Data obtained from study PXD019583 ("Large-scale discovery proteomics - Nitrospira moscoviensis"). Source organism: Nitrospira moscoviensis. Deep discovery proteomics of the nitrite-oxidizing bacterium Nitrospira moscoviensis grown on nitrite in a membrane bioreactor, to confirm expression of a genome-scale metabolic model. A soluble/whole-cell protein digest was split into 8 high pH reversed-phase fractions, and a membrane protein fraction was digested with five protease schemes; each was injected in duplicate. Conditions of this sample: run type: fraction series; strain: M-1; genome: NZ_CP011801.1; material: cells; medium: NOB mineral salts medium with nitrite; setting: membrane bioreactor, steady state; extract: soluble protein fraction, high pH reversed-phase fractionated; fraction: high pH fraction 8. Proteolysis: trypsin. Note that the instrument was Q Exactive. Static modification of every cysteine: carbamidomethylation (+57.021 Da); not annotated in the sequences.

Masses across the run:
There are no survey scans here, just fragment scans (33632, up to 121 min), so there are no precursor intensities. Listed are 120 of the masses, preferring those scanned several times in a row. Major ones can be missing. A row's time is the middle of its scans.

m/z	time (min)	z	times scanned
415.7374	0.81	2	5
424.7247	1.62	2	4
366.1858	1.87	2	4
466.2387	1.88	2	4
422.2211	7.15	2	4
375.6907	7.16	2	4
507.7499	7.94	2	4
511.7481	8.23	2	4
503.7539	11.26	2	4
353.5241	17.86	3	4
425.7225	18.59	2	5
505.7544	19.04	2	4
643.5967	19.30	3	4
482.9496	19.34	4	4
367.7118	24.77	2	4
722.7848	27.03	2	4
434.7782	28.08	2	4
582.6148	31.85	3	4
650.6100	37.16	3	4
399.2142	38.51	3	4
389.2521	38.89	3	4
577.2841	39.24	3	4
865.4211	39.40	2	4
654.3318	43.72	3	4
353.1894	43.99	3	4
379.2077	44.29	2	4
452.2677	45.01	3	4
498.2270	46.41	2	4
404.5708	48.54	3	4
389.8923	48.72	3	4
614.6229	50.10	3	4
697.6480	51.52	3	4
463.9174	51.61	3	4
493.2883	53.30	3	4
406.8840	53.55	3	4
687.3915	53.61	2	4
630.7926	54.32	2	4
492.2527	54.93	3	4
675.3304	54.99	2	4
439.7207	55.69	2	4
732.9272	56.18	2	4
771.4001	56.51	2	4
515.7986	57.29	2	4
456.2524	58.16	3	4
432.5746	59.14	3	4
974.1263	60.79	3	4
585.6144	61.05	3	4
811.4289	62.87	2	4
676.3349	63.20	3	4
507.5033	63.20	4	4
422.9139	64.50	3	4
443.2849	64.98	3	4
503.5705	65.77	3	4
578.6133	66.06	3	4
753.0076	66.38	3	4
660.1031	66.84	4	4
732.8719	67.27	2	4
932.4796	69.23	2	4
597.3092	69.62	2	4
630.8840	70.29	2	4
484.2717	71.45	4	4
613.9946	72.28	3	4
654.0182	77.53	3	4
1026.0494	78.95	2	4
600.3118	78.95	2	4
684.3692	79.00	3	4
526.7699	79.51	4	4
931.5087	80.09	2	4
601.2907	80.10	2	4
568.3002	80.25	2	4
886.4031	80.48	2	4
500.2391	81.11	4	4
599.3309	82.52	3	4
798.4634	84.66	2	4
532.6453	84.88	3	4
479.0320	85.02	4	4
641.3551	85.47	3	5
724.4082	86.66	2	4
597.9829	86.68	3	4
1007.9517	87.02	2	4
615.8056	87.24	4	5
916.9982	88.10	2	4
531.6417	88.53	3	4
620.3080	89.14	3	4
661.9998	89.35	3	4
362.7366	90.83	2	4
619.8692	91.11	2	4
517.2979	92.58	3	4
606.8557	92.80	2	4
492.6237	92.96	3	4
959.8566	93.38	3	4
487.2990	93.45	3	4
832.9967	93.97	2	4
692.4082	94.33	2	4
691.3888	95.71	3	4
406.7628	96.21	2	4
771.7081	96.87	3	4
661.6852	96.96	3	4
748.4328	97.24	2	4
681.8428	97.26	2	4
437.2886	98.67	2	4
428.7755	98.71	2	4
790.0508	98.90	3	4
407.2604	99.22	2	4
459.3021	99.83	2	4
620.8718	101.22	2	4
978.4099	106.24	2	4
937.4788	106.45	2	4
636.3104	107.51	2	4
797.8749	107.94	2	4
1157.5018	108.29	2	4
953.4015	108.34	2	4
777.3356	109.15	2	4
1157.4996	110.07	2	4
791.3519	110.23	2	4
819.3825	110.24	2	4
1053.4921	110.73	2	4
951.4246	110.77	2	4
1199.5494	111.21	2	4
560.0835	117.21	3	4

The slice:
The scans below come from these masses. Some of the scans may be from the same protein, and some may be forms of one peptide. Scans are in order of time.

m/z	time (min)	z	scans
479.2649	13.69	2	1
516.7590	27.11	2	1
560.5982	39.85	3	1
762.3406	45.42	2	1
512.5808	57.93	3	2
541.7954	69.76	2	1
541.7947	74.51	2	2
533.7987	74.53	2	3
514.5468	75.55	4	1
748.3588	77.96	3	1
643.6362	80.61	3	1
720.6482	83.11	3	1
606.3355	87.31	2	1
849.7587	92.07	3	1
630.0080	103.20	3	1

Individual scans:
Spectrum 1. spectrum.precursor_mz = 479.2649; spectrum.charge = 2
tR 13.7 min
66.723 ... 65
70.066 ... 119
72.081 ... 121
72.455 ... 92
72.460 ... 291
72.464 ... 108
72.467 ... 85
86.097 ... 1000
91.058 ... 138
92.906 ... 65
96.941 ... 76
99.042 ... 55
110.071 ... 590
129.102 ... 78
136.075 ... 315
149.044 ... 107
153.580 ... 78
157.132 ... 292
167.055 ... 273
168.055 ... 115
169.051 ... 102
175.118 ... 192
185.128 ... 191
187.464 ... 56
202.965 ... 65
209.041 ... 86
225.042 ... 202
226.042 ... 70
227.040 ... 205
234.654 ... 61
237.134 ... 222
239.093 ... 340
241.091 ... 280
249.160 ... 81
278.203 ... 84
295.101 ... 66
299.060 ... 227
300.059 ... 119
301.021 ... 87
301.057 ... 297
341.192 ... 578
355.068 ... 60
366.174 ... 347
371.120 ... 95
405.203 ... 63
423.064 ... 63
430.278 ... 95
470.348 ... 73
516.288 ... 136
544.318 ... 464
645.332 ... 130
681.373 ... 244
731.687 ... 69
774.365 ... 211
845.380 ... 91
Plausible peptides:
1. IYHNVVGR (good)
Ion assignments: 72.081 imm. V, 86.097 imm. L/I, 110.071 imm. H, 136.075 imm. Y, 175.118 y1, 249.160 a2, 341.192 y6^2, 430.278 y4, 544.318 y5, 681.373 y6

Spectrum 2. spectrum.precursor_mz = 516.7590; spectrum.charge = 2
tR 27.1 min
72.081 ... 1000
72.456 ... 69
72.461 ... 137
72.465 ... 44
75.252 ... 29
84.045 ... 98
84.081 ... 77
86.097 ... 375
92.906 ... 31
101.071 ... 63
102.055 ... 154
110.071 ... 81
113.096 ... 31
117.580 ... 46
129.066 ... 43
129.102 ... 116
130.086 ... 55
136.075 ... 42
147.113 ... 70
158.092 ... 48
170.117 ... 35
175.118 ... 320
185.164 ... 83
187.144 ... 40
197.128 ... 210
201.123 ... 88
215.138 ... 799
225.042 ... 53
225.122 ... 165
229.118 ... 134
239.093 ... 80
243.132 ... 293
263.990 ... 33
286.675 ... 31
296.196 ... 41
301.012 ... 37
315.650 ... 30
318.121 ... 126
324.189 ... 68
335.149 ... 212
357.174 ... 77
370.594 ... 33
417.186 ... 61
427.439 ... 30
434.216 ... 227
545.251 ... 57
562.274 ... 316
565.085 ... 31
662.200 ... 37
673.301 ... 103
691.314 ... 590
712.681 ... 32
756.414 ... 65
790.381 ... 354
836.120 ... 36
Plausible peptides:
1. ELVEQVCR (firm)
Ion assignments: 72.081 imm. V, 84.045 imm. E-H2O, 86.097 imm. L/I, 101.071 imm. Q, 102.055 a1, 158.092 y1-NH3, 175.118 y1, 201.123 int. VE-CO, 215.138 a2, 225.122 b2-H2O, 229.118 int. VE, 243.132 b2, 318.121 y2-NH3, 324.189 b3-H2O, 335.149 y2, 357.174 int. VEQ, 417.186 y3-NH3, 434.216 y3, 545.251 y4-NH3, 562.274 y4, 673.301 y5-H2O, 691.314 y5, 790.381 y6

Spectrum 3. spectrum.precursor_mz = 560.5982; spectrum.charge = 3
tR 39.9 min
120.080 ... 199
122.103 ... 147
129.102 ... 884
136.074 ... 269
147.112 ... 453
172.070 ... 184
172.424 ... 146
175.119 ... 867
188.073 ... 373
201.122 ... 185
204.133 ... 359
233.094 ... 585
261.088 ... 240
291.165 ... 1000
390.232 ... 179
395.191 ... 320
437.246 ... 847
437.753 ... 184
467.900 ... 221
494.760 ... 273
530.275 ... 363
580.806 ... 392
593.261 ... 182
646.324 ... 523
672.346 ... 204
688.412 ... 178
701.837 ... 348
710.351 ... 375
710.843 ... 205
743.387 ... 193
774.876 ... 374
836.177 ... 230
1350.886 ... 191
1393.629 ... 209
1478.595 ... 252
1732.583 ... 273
Plausible peptides:
1. MEQMTADIAQETRR (firm)
Ion assignments: 175.119 y1, 233.094 a2, 261.088 b2, 437.246 y7^2, 494.760 y8^2, 530.275 y9^2, 580.806 y10^2, 646.324 y11^2, 672.346 y5-NH3, 701.837 y12-NH3^2, 710.351 y12^2, 743.387 y6-NH3, 774.876 y13^2

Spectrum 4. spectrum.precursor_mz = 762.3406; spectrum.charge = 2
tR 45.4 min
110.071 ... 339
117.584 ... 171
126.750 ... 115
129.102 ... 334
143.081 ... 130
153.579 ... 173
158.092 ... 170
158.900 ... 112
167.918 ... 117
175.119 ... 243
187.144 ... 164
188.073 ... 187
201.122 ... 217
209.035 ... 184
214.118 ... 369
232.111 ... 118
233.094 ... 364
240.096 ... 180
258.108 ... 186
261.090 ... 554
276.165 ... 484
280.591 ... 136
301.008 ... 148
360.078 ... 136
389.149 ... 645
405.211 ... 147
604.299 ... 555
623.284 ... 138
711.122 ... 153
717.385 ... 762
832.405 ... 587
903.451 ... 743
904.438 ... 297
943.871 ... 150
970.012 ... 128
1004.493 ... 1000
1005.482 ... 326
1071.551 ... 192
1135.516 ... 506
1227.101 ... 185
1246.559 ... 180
Plausible peptides:
1. MEQMTADIAQETR (firm)
Ion assignments: 158.092 y1-NH3, 175.119 y1, 233.094 a2, 240.096 int. EQ-H2O, 258.108 int. EQ, 261.090 b2, 276.165 y2, 389.149 b3, 405.211 y3, 604.299 y5, 717.385 y6, 832.405 y7, 903.451 y8, 1004.493 y9, 1246.559 y11-NH3

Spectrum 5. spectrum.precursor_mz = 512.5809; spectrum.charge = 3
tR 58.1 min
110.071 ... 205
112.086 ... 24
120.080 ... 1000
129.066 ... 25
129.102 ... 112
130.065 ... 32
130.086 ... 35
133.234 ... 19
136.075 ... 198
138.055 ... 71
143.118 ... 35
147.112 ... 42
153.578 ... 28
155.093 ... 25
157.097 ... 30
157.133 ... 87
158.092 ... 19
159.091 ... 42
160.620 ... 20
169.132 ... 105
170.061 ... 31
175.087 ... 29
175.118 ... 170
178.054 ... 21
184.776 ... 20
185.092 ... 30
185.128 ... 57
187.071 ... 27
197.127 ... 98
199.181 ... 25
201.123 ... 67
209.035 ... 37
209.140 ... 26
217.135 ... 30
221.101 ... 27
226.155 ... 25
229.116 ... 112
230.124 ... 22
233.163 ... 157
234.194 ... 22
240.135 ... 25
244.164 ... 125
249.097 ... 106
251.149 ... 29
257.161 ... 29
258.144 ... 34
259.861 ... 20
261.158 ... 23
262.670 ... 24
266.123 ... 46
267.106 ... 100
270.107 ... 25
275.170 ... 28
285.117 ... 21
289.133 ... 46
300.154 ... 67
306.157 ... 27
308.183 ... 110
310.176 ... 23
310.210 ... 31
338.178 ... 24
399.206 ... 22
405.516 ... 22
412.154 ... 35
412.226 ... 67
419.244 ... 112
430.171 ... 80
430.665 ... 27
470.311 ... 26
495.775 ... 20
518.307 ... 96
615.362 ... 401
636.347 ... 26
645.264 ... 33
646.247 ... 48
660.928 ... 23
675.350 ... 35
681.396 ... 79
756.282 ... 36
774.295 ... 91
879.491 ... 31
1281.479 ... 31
Plausible peptides:
1. EHYTDQFPVIMR (firm)
Ion assignments: 110.071 imm. H, 112.086 imm. R-NH3, 120.080 imm. F, 136.075 imm. Y, 158.092 y1-NH3, 169.132 int. PV-CO, 175.118 y1, 197.127 int. PV, 249.097 b2-H2O, 251.149 y4-NH3^2, 267.106 b2, 289.133 y2-NH3, 306.157 y2, 308.183 y5^2, 310.210 int. PVI, 412.154 b3-H2O, 419.244 y3, 430.171 b3, 518.307 y4, 615.362 y5, 646.247 b5, 756.282 b6-H2O, 774.295 b6

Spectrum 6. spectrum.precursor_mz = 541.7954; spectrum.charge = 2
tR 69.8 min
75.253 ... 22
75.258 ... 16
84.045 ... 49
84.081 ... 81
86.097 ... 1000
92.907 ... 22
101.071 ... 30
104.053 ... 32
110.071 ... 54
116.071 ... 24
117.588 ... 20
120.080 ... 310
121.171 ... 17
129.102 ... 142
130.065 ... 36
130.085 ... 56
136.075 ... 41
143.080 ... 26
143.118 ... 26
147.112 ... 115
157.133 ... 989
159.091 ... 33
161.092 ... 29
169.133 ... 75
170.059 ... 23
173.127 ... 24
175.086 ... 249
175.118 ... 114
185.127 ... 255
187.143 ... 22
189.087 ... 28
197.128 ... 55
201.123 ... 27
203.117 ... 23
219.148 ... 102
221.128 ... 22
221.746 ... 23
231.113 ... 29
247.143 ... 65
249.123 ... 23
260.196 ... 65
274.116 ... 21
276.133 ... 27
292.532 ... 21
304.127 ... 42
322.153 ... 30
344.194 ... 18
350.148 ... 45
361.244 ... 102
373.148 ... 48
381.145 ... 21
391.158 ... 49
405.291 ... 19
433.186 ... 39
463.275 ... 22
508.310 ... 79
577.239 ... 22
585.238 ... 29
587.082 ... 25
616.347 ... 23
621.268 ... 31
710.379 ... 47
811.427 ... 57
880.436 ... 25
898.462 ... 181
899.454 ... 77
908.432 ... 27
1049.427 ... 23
Plausible peptides:
1. ALSTW(ox)FTLK (good)
Ion assignments: 84.081 imm. K-NH3, 86.097 imm. L/I, 120.080 imm. F, 129.102 y1-H2O, 130.085 y1-NH3, 147.112 y1, 157.133 a2, 159.091 imm. W, 161.092 int. ST-CO, 173.127 int. LS-CO, 185.127 b2, 189.087 int. ST, 201.123 int. LS, 221.128 int. FT-CO, 231.113 int. FT-H2O, 249.123 int. FT, 260.196 y2, 276.133 int. TW(ox)-CO, 304.127 int. TW(ox), 322.153 int. W(ox)F-CO, 350.148 int. W(ox)F, 361.244 y3, 373.148 int. STW(ox)-H2O, 391.158 int. STW(ox), 508.310 y4, 710.379 y5, 811.427 y6, 898.462 y7

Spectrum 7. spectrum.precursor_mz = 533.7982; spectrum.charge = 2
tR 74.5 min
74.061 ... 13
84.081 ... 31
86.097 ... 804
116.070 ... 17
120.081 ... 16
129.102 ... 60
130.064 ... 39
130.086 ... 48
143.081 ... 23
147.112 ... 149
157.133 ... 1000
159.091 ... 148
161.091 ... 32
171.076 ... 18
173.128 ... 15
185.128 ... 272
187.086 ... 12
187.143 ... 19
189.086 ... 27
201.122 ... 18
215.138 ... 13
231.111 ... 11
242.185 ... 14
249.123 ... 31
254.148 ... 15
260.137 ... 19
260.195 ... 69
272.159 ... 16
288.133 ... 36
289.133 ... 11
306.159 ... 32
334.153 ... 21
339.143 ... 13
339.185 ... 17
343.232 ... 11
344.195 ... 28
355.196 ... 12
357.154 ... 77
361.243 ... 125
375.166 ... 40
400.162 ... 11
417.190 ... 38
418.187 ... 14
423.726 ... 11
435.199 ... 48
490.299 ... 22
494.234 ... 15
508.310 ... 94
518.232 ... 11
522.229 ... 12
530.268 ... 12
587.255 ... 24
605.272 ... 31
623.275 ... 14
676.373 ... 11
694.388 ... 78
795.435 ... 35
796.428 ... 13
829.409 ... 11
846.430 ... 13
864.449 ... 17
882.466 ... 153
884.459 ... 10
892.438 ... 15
Against scan 6, this peptide measures about 15.99 Da lighter. Shared peaks include that scan's b2, y1, y2, y3 and y4. Shifted by that mass: that scan's y5 to 694.388, y6 to 795.435, y7 to 882.466.
Plausible peptides:
1. ALSTWFTLK (firm)
Ion assignments: 74.061 imm. T, 84.081 imm. K-NH3, 86.097 imm. L/I, 120.081 imm. F, 129.102 y1-H2O, 130.086 y1-NH3, 147.112 y1, 157.133 a2, 159.091 imm. W, 161.091 int. ST-CO, 171.076 int. ST-H2O, 173.128 int. LS-CO, 185.128 b2, 187.143 int. TL-CO, 189.086 int. ST, 201.122 int. LS, 215.138 int. TL, 231.111 int. FT-H2O, 242.185 y2-H2O, 249.123 int. FT, 254.148 b3-H2O, 260.137 int. TW-CO, 260.195 y2, 272.159 b3, 288.133 int. TW, 306.159 int. WF-CO, 334.153 int. WF, 339.185 y5-NH3^2, 343.232 y3-H2O, 355.196 b4-H2O, 357.154 int. STW-H2O, 361.243 y3, 375.166 int. STW, 417.190 int. TWF-H2O, 435.199 int. TWF, 490.299 y4-H2O, 508.310 y4, 522.229 int. STWF, 676.373 y5-H2O, 694.388 y5, 795.435 y6, 864.449 y7-H2O, 882.466 y7

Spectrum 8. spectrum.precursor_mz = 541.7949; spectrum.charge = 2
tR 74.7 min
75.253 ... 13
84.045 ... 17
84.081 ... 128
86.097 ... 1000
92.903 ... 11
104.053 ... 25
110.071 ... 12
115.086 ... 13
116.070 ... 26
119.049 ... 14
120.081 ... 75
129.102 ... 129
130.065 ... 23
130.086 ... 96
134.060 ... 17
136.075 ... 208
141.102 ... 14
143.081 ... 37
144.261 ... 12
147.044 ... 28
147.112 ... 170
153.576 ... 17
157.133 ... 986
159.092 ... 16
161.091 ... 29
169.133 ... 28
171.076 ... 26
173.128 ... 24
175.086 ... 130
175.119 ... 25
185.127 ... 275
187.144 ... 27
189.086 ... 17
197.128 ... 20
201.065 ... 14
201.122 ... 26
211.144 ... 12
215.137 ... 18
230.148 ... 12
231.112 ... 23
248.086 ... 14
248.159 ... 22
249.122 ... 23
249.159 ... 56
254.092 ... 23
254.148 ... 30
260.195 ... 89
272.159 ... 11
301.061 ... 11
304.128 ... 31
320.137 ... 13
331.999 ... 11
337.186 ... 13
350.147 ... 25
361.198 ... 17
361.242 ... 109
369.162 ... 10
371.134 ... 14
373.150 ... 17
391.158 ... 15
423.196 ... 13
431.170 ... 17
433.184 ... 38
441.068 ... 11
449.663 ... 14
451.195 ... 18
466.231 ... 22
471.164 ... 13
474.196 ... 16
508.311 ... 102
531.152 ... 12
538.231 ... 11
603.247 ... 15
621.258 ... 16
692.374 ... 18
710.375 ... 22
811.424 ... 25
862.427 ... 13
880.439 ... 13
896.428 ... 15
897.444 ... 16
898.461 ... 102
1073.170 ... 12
The same precursor as scan 6, but 5 min later. The peaks in common include scan 6's b2, y1, y2, y3, y4, y6 and y7.
Plausible peptides:
1. ALSTW(ox)FTLK (fair)
Ion assignments: 84.081 imm. K-NH3, 86.097 imm. L/I, 120.081 imm. F, 129.102 y1-H2O, 130.086 y1-NH3, 147.112 y1, 157.133 a2, 159.092 imm. W, 161.091 int. ST-CO, 171.076 int. ST-H2O, 173.128 int. LS-CO, 185.127 b2, 187.144 int. TL-CO, 189.086 int. ST, 197.128 int. TL-H2O, 201.122 int. LS, 215.137 int. TL, 231.112 int. FT-H2O, 249.122 int. FT, 254.148 b3-H2O, 260.195 y2, 272.159 b3, 304.128 int. TW(ox), 350.147 int. W(ox)F, 361.242 y3, 373.150 int. STW(ox)-H2O, 391.158 int. STW(ox), 433.184 int. TW(ox)F-H2O, 451.195 int. TW(ox)F, 508.311 y4, 692.374 y5-H2O, 811.424 y6, 898.461 y7

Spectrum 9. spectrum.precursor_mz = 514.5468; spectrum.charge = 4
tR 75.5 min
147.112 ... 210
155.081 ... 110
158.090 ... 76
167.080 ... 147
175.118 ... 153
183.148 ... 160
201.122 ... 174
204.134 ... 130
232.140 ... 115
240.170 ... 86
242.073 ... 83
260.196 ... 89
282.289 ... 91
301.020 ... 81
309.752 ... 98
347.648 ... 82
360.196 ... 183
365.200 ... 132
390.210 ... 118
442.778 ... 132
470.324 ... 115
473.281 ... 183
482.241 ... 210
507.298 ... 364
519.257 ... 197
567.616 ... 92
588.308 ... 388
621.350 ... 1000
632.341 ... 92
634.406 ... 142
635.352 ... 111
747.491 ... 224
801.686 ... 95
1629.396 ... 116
Plausible peptides:
1. APRPIVIHELDILDLQGR (firm)
Ion assignments: 158.090 y1-NH3, 175.118 y1, 232.140 y2, 360.196 y3, 442.778 b8^2, 473.281 y4, 507.298 b9^2, 588.308 y5, 621.350 b11^2, 634.406 b6, 747.491 b7

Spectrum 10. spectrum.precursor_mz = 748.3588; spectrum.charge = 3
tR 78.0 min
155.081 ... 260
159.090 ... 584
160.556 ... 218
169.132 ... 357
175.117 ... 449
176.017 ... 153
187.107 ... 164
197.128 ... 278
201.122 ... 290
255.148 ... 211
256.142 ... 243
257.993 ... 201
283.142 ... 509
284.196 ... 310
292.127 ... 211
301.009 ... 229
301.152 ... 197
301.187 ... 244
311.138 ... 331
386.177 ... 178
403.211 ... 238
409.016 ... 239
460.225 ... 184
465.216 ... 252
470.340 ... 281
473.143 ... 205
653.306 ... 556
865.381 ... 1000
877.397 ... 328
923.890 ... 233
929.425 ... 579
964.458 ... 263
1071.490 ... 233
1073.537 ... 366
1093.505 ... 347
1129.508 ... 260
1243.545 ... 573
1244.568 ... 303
Plausible peptides:
1. LGLAWQTVMN(deam)GAAPYHEPMR (tentative)
Ion assignments: 159.090 imm. W, 175.117 y1, 284.196 b3, 403.211 y3, 465.216 y7^2, 929.425 y7, 1071.490 y9, 1243.545 y11

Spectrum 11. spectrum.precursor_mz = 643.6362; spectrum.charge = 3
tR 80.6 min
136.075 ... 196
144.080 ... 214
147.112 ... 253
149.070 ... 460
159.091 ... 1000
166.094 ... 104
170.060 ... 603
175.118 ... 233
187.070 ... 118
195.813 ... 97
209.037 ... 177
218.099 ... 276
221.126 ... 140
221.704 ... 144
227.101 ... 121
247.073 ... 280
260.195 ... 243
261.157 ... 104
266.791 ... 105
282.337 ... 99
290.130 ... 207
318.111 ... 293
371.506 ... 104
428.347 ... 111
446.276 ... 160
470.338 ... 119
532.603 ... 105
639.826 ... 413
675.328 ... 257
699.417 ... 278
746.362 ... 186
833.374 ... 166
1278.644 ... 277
Plausible peptides:
1. WMDAFPESEHGPVWLK (good)
Ion assignments: 147.112 y1, 159.091 imm. W, 260.195 y2, 290.130 a2, 318.111 int. MDA, 446.276 y3, 639.826 y11^2, 699.417 y6, 1278.644 y11

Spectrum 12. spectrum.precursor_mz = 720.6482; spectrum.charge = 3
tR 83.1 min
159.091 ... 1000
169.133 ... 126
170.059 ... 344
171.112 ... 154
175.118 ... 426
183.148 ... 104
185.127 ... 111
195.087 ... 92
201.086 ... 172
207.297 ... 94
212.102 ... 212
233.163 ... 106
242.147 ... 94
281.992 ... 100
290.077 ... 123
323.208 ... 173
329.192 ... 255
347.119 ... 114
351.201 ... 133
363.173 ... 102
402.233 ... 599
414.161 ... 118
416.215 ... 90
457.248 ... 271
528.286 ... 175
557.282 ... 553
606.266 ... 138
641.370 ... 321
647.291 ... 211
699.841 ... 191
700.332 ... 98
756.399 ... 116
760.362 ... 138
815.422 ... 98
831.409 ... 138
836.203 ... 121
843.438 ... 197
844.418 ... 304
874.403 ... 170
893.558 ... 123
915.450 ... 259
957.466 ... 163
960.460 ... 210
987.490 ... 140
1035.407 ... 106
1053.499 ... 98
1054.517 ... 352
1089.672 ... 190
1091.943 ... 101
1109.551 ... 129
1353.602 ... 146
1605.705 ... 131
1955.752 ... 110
Plausible peptides:
1. WCEAFLDEGHATWPMPGR (good)
Ion assignments: 159.091 imm. W, 175.118 y1, 329.192 y3, 347.119 b2, 557.282 y5, 844.418 y7, 915.450 y8, 1109.551 y10, 1353.602 y12

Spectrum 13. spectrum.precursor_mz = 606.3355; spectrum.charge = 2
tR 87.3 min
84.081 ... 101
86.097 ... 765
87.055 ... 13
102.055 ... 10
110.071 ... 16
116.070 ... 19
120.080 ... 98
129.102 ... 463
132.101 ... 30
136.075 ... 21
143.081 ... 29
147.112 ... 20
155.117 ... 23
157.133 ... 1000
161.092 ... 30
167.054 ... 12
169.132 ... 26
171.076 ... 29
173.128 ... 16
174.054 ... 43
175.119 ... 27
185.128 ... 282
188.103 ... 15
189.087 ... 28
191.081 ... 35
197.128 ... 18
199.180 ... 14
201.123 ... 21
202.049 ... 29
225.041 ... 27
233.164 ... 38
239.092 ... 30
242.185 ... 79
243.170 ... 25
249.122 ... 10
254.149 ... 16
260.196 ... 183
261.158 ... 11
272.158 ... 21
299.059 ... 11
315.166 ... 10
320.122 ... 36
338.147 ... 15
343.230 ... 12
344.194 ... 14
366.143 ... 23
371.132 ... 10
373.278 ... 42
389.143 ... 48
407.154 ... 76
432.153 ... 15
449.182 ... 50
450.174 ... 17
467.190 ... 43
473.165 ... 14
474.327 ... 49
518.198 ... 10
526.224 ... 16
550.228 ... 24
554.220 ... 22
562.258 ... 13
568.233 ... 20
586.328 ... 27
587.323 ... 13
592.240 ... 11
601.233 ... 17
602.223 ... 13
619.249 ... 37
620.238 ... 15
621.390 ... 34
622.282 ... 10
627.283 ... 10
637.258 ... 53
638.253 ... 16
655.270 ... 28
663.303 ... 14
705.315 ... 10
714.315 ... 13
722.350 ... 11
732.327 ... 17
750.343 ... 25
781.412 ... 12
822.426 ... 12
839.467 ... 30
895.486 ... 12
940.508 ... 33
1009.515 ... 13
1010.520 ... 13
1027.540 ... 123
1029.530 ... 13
Relative to scan 7, the neutral mass is about 145.07 Da heavier. Recurring here: that scan's b2 and b3. Shifted by that mass: scan 7's y5 to 839.467 (y6 here), y6 to 940.508 (y7 here), y7 to 1027.540 (y8 here).
Plausible peptides:
1. ALSTW(diox)FTLKL (good)
Ion assignments: 84.081 imm. K-NH3, 86.097 imm. L/I, 120.080 imm. F, 132.101 y1, 157.133 a2, 161.092 int. ST-CO, 171.076 int. ST-H2O, 173.128 int. LS-CO, 185.128 b2, 189.087 int. ST, 201.123 int. LS, 242.185 y2-H2O, 243.170 y2-NH3, 249.122 int. FT, 254.149 b3-H2O, 260.196 y2, 272.158 b3, 320.122 int. TW(diox), 338.147 int. W(diox)F-CO, 343.230 int. TLK, 366.143 int. W(diox)F, 373.278 y3, 389.143 int. STW(diox)-H2O, 407.154 int. STW(diox), 449.182 int. TW(diox)F-H2O, 467.190 int. TW(diox)F, 474.327 y4, 554.220 int. STW(diox)F, 568.233 int. TW(diox)FT, 621.390 y5, 839.467 y6, 940.508 y7, 1010.520 y8-NH3, 1027.540 y8

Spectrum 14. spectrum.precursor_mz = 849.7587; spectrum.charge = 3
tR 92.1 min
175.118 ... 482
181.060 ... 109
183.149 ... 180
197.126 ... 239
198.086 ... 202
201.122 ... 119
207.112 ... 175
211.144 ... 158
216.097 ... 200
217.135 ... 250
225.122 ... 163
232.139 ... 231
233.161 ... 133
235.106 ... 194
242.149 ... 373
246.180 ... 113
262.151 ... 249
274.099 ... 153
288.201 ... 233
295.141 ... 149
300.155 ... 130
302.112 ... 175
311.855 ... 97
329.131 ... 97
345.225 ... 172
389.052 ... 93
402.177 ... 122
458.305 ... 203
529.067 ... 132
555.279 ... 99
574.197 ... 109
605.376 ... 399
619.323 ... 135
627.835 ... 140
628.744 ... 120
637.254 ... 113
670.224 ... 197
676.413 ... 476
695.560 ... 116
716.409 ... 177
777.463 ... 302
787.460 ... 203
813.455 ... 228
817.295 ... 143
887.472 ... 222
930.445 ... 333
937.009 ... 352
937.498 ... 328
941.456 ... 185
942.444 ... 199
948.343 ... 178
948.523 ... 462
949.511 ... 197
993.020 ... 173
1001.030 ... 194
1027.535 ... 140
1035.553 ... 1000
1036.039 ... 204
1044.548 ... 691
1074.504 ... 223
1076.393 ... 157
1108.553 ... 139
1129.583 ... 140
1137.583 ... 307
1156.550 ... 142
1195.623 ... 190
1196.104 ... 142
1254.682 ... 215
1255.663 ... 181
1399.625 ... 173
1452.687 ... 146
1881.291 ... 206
Plausible peptides:
1. SADWSQVRPEWGLSGNTAFIIGR (firm)
Ion assignments: 175.118 y1, 198.086 int. SQ-H2O, 201.122 int. LS, 216.097 int. SQ, 232.139 y2, 274.099 b3, 302.112 int. DW, 345.225 y3, 402.177 int. WSQ, 458.305 y4, 605.376 y5, 676.413 y6, 777.463 y7, 887.472 y16^2, 930.445 b8, 937.009 y17^2, 948.523 y9, 1001.030 y18^2, 1035.553 y10, 1036.039 y19-NH3^2, 1044.548 y19^2, 1137.583 y20^2, 1156.550 b10, 1399.625 b12

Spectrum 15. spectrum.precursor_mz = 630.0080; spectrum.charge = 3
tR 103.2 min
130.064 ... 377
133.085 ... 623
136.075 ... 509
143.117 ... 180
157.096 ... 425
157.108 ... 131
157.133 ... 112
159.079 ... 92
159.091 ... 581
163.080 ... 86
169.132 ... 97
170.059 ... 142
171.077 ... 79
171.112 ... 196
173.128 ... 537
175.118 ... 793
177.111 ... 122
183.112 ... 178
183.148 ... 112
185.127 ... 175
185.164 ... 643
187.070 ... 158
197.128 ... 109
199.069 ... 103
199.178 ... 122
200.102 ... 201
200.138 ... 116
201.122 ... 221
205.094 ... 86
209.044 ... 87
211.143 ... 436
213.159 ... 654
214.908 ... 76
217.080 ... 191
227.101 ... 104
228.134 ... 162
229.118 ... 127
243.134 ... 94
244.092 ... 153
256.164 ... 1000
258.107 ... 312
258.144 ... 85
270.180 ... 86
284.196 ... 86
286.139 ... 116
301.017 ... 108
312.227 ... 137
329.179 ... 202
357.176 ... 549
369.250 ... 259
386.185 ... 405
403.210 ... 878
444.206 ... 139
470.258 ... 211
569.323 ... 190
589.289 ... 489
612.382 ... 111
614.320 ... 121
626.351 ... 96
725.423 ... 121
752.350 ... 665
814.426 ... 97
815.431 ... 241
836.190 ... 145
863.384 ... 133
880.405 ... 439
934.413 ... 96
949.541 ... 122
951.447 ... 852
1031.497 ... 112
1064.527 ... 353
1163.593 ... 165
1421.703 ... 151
Plausible peptides:
1. GVVLVAGEVIAQYWPMR (firm)
Ion assignments: 136.075 imm. Y, 143.117 int. VA-CO, 157.096 b2, 157.108 y1-H2O, 157.133 int. IA-CO, 159.091 imm. W, 171.112 int. VA, 175.118 y1, 185.127 int. IA, 185.164 int. VL-CO, 187.070 int. GE, 200.102 int. AQ, 201.122 int. EV-CO, 213.159 int. VL, 228.134 int. VAG, 229.118 int. EV, 256.164 b3, 258.107 int. AGE, 284.196 int. LVA, 286.139 int. GEV, 312.227 int. VVL, 357.176 int. VAGE, 369.250 b4, 386.185 y3-NH3, 403.210 y3, 589.289 y4, 725.423 b8, 752.350 y5, 863.384 y6-NH3, 880.405 y6, 934.413 y7-NH3, 951.447 y7, 1064.527 y8, 1163.593 y9

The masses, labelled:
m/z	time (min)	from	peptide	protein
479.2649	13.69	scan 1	IYHNVVGR	dabA
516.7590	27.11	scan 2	ELVEQVCR	dabA
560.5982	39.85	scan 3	MEQMTADIAQETRR	dabA
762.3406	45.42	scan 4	MEQMTADIAQETR	dabA
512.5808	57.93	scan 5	EHYTDQFPVIMR	dabA
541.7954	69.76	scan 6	ALSTW(ox)FTLK	Putative Nitrite oxidoreductase, membrane subunit (A0A0K2GGE5)
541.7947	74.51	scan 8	ALSTW(ox)FTLK (uncertain)	Putative Nitrite oxidoreductase, membrane subunit (A0A0K2GGE5), if the peptide is right
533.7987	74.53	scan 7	ALSTWFTLK	Putative Nitrite oxidoreductase, membrane subunit (A0A0K2GGE5)
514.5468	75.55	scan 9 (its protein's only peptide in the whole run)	APRPIVIHELDILDLQGR	truB (rests on one peptide)
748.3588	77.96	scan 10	LGLAWQTVMN(deam)GAAPYHEPMR (uncertain)	dabA, if the peptide is right
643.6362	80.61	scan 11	WMDAFPESEHGPVWLK	dabA
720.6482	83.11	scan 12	WCEAFLDEGHATWPMPGR	dabA
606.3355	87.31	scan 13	ALSTW(diox)FTLKL	Putative Nitrite oxidoreductase, membrane subunit (A0A0K2GGE5)
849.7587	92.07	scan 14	SADWSQVRPEWGLSGNTAFIIGR	dabA
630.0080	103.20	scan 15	GVVLVAGEVIAQYWPMR	dabA

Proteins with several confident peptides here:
- Scans 1, 2, 3, 4, 5, 11, 12, 14 and 15: 9 peptides of Probable inorganic carbon transporter subunit DabA (dabA, A0A0K2GK39). These scans cover residues 1-14, 19-35, 202-219, 322-329, 437-452, 531-542, 891-913 and 976-983 of its 1079 residues. Scan 10 may belong here too.
- Scans 6, 7 and 13: 2 peptides of Putative Nitrite oxidoreductase, membrane subunit (NITMOv2_3624, A0A0K2GGE5). These scans cover residues 307-316 of its 316 residues. Scan 8 may belong here too.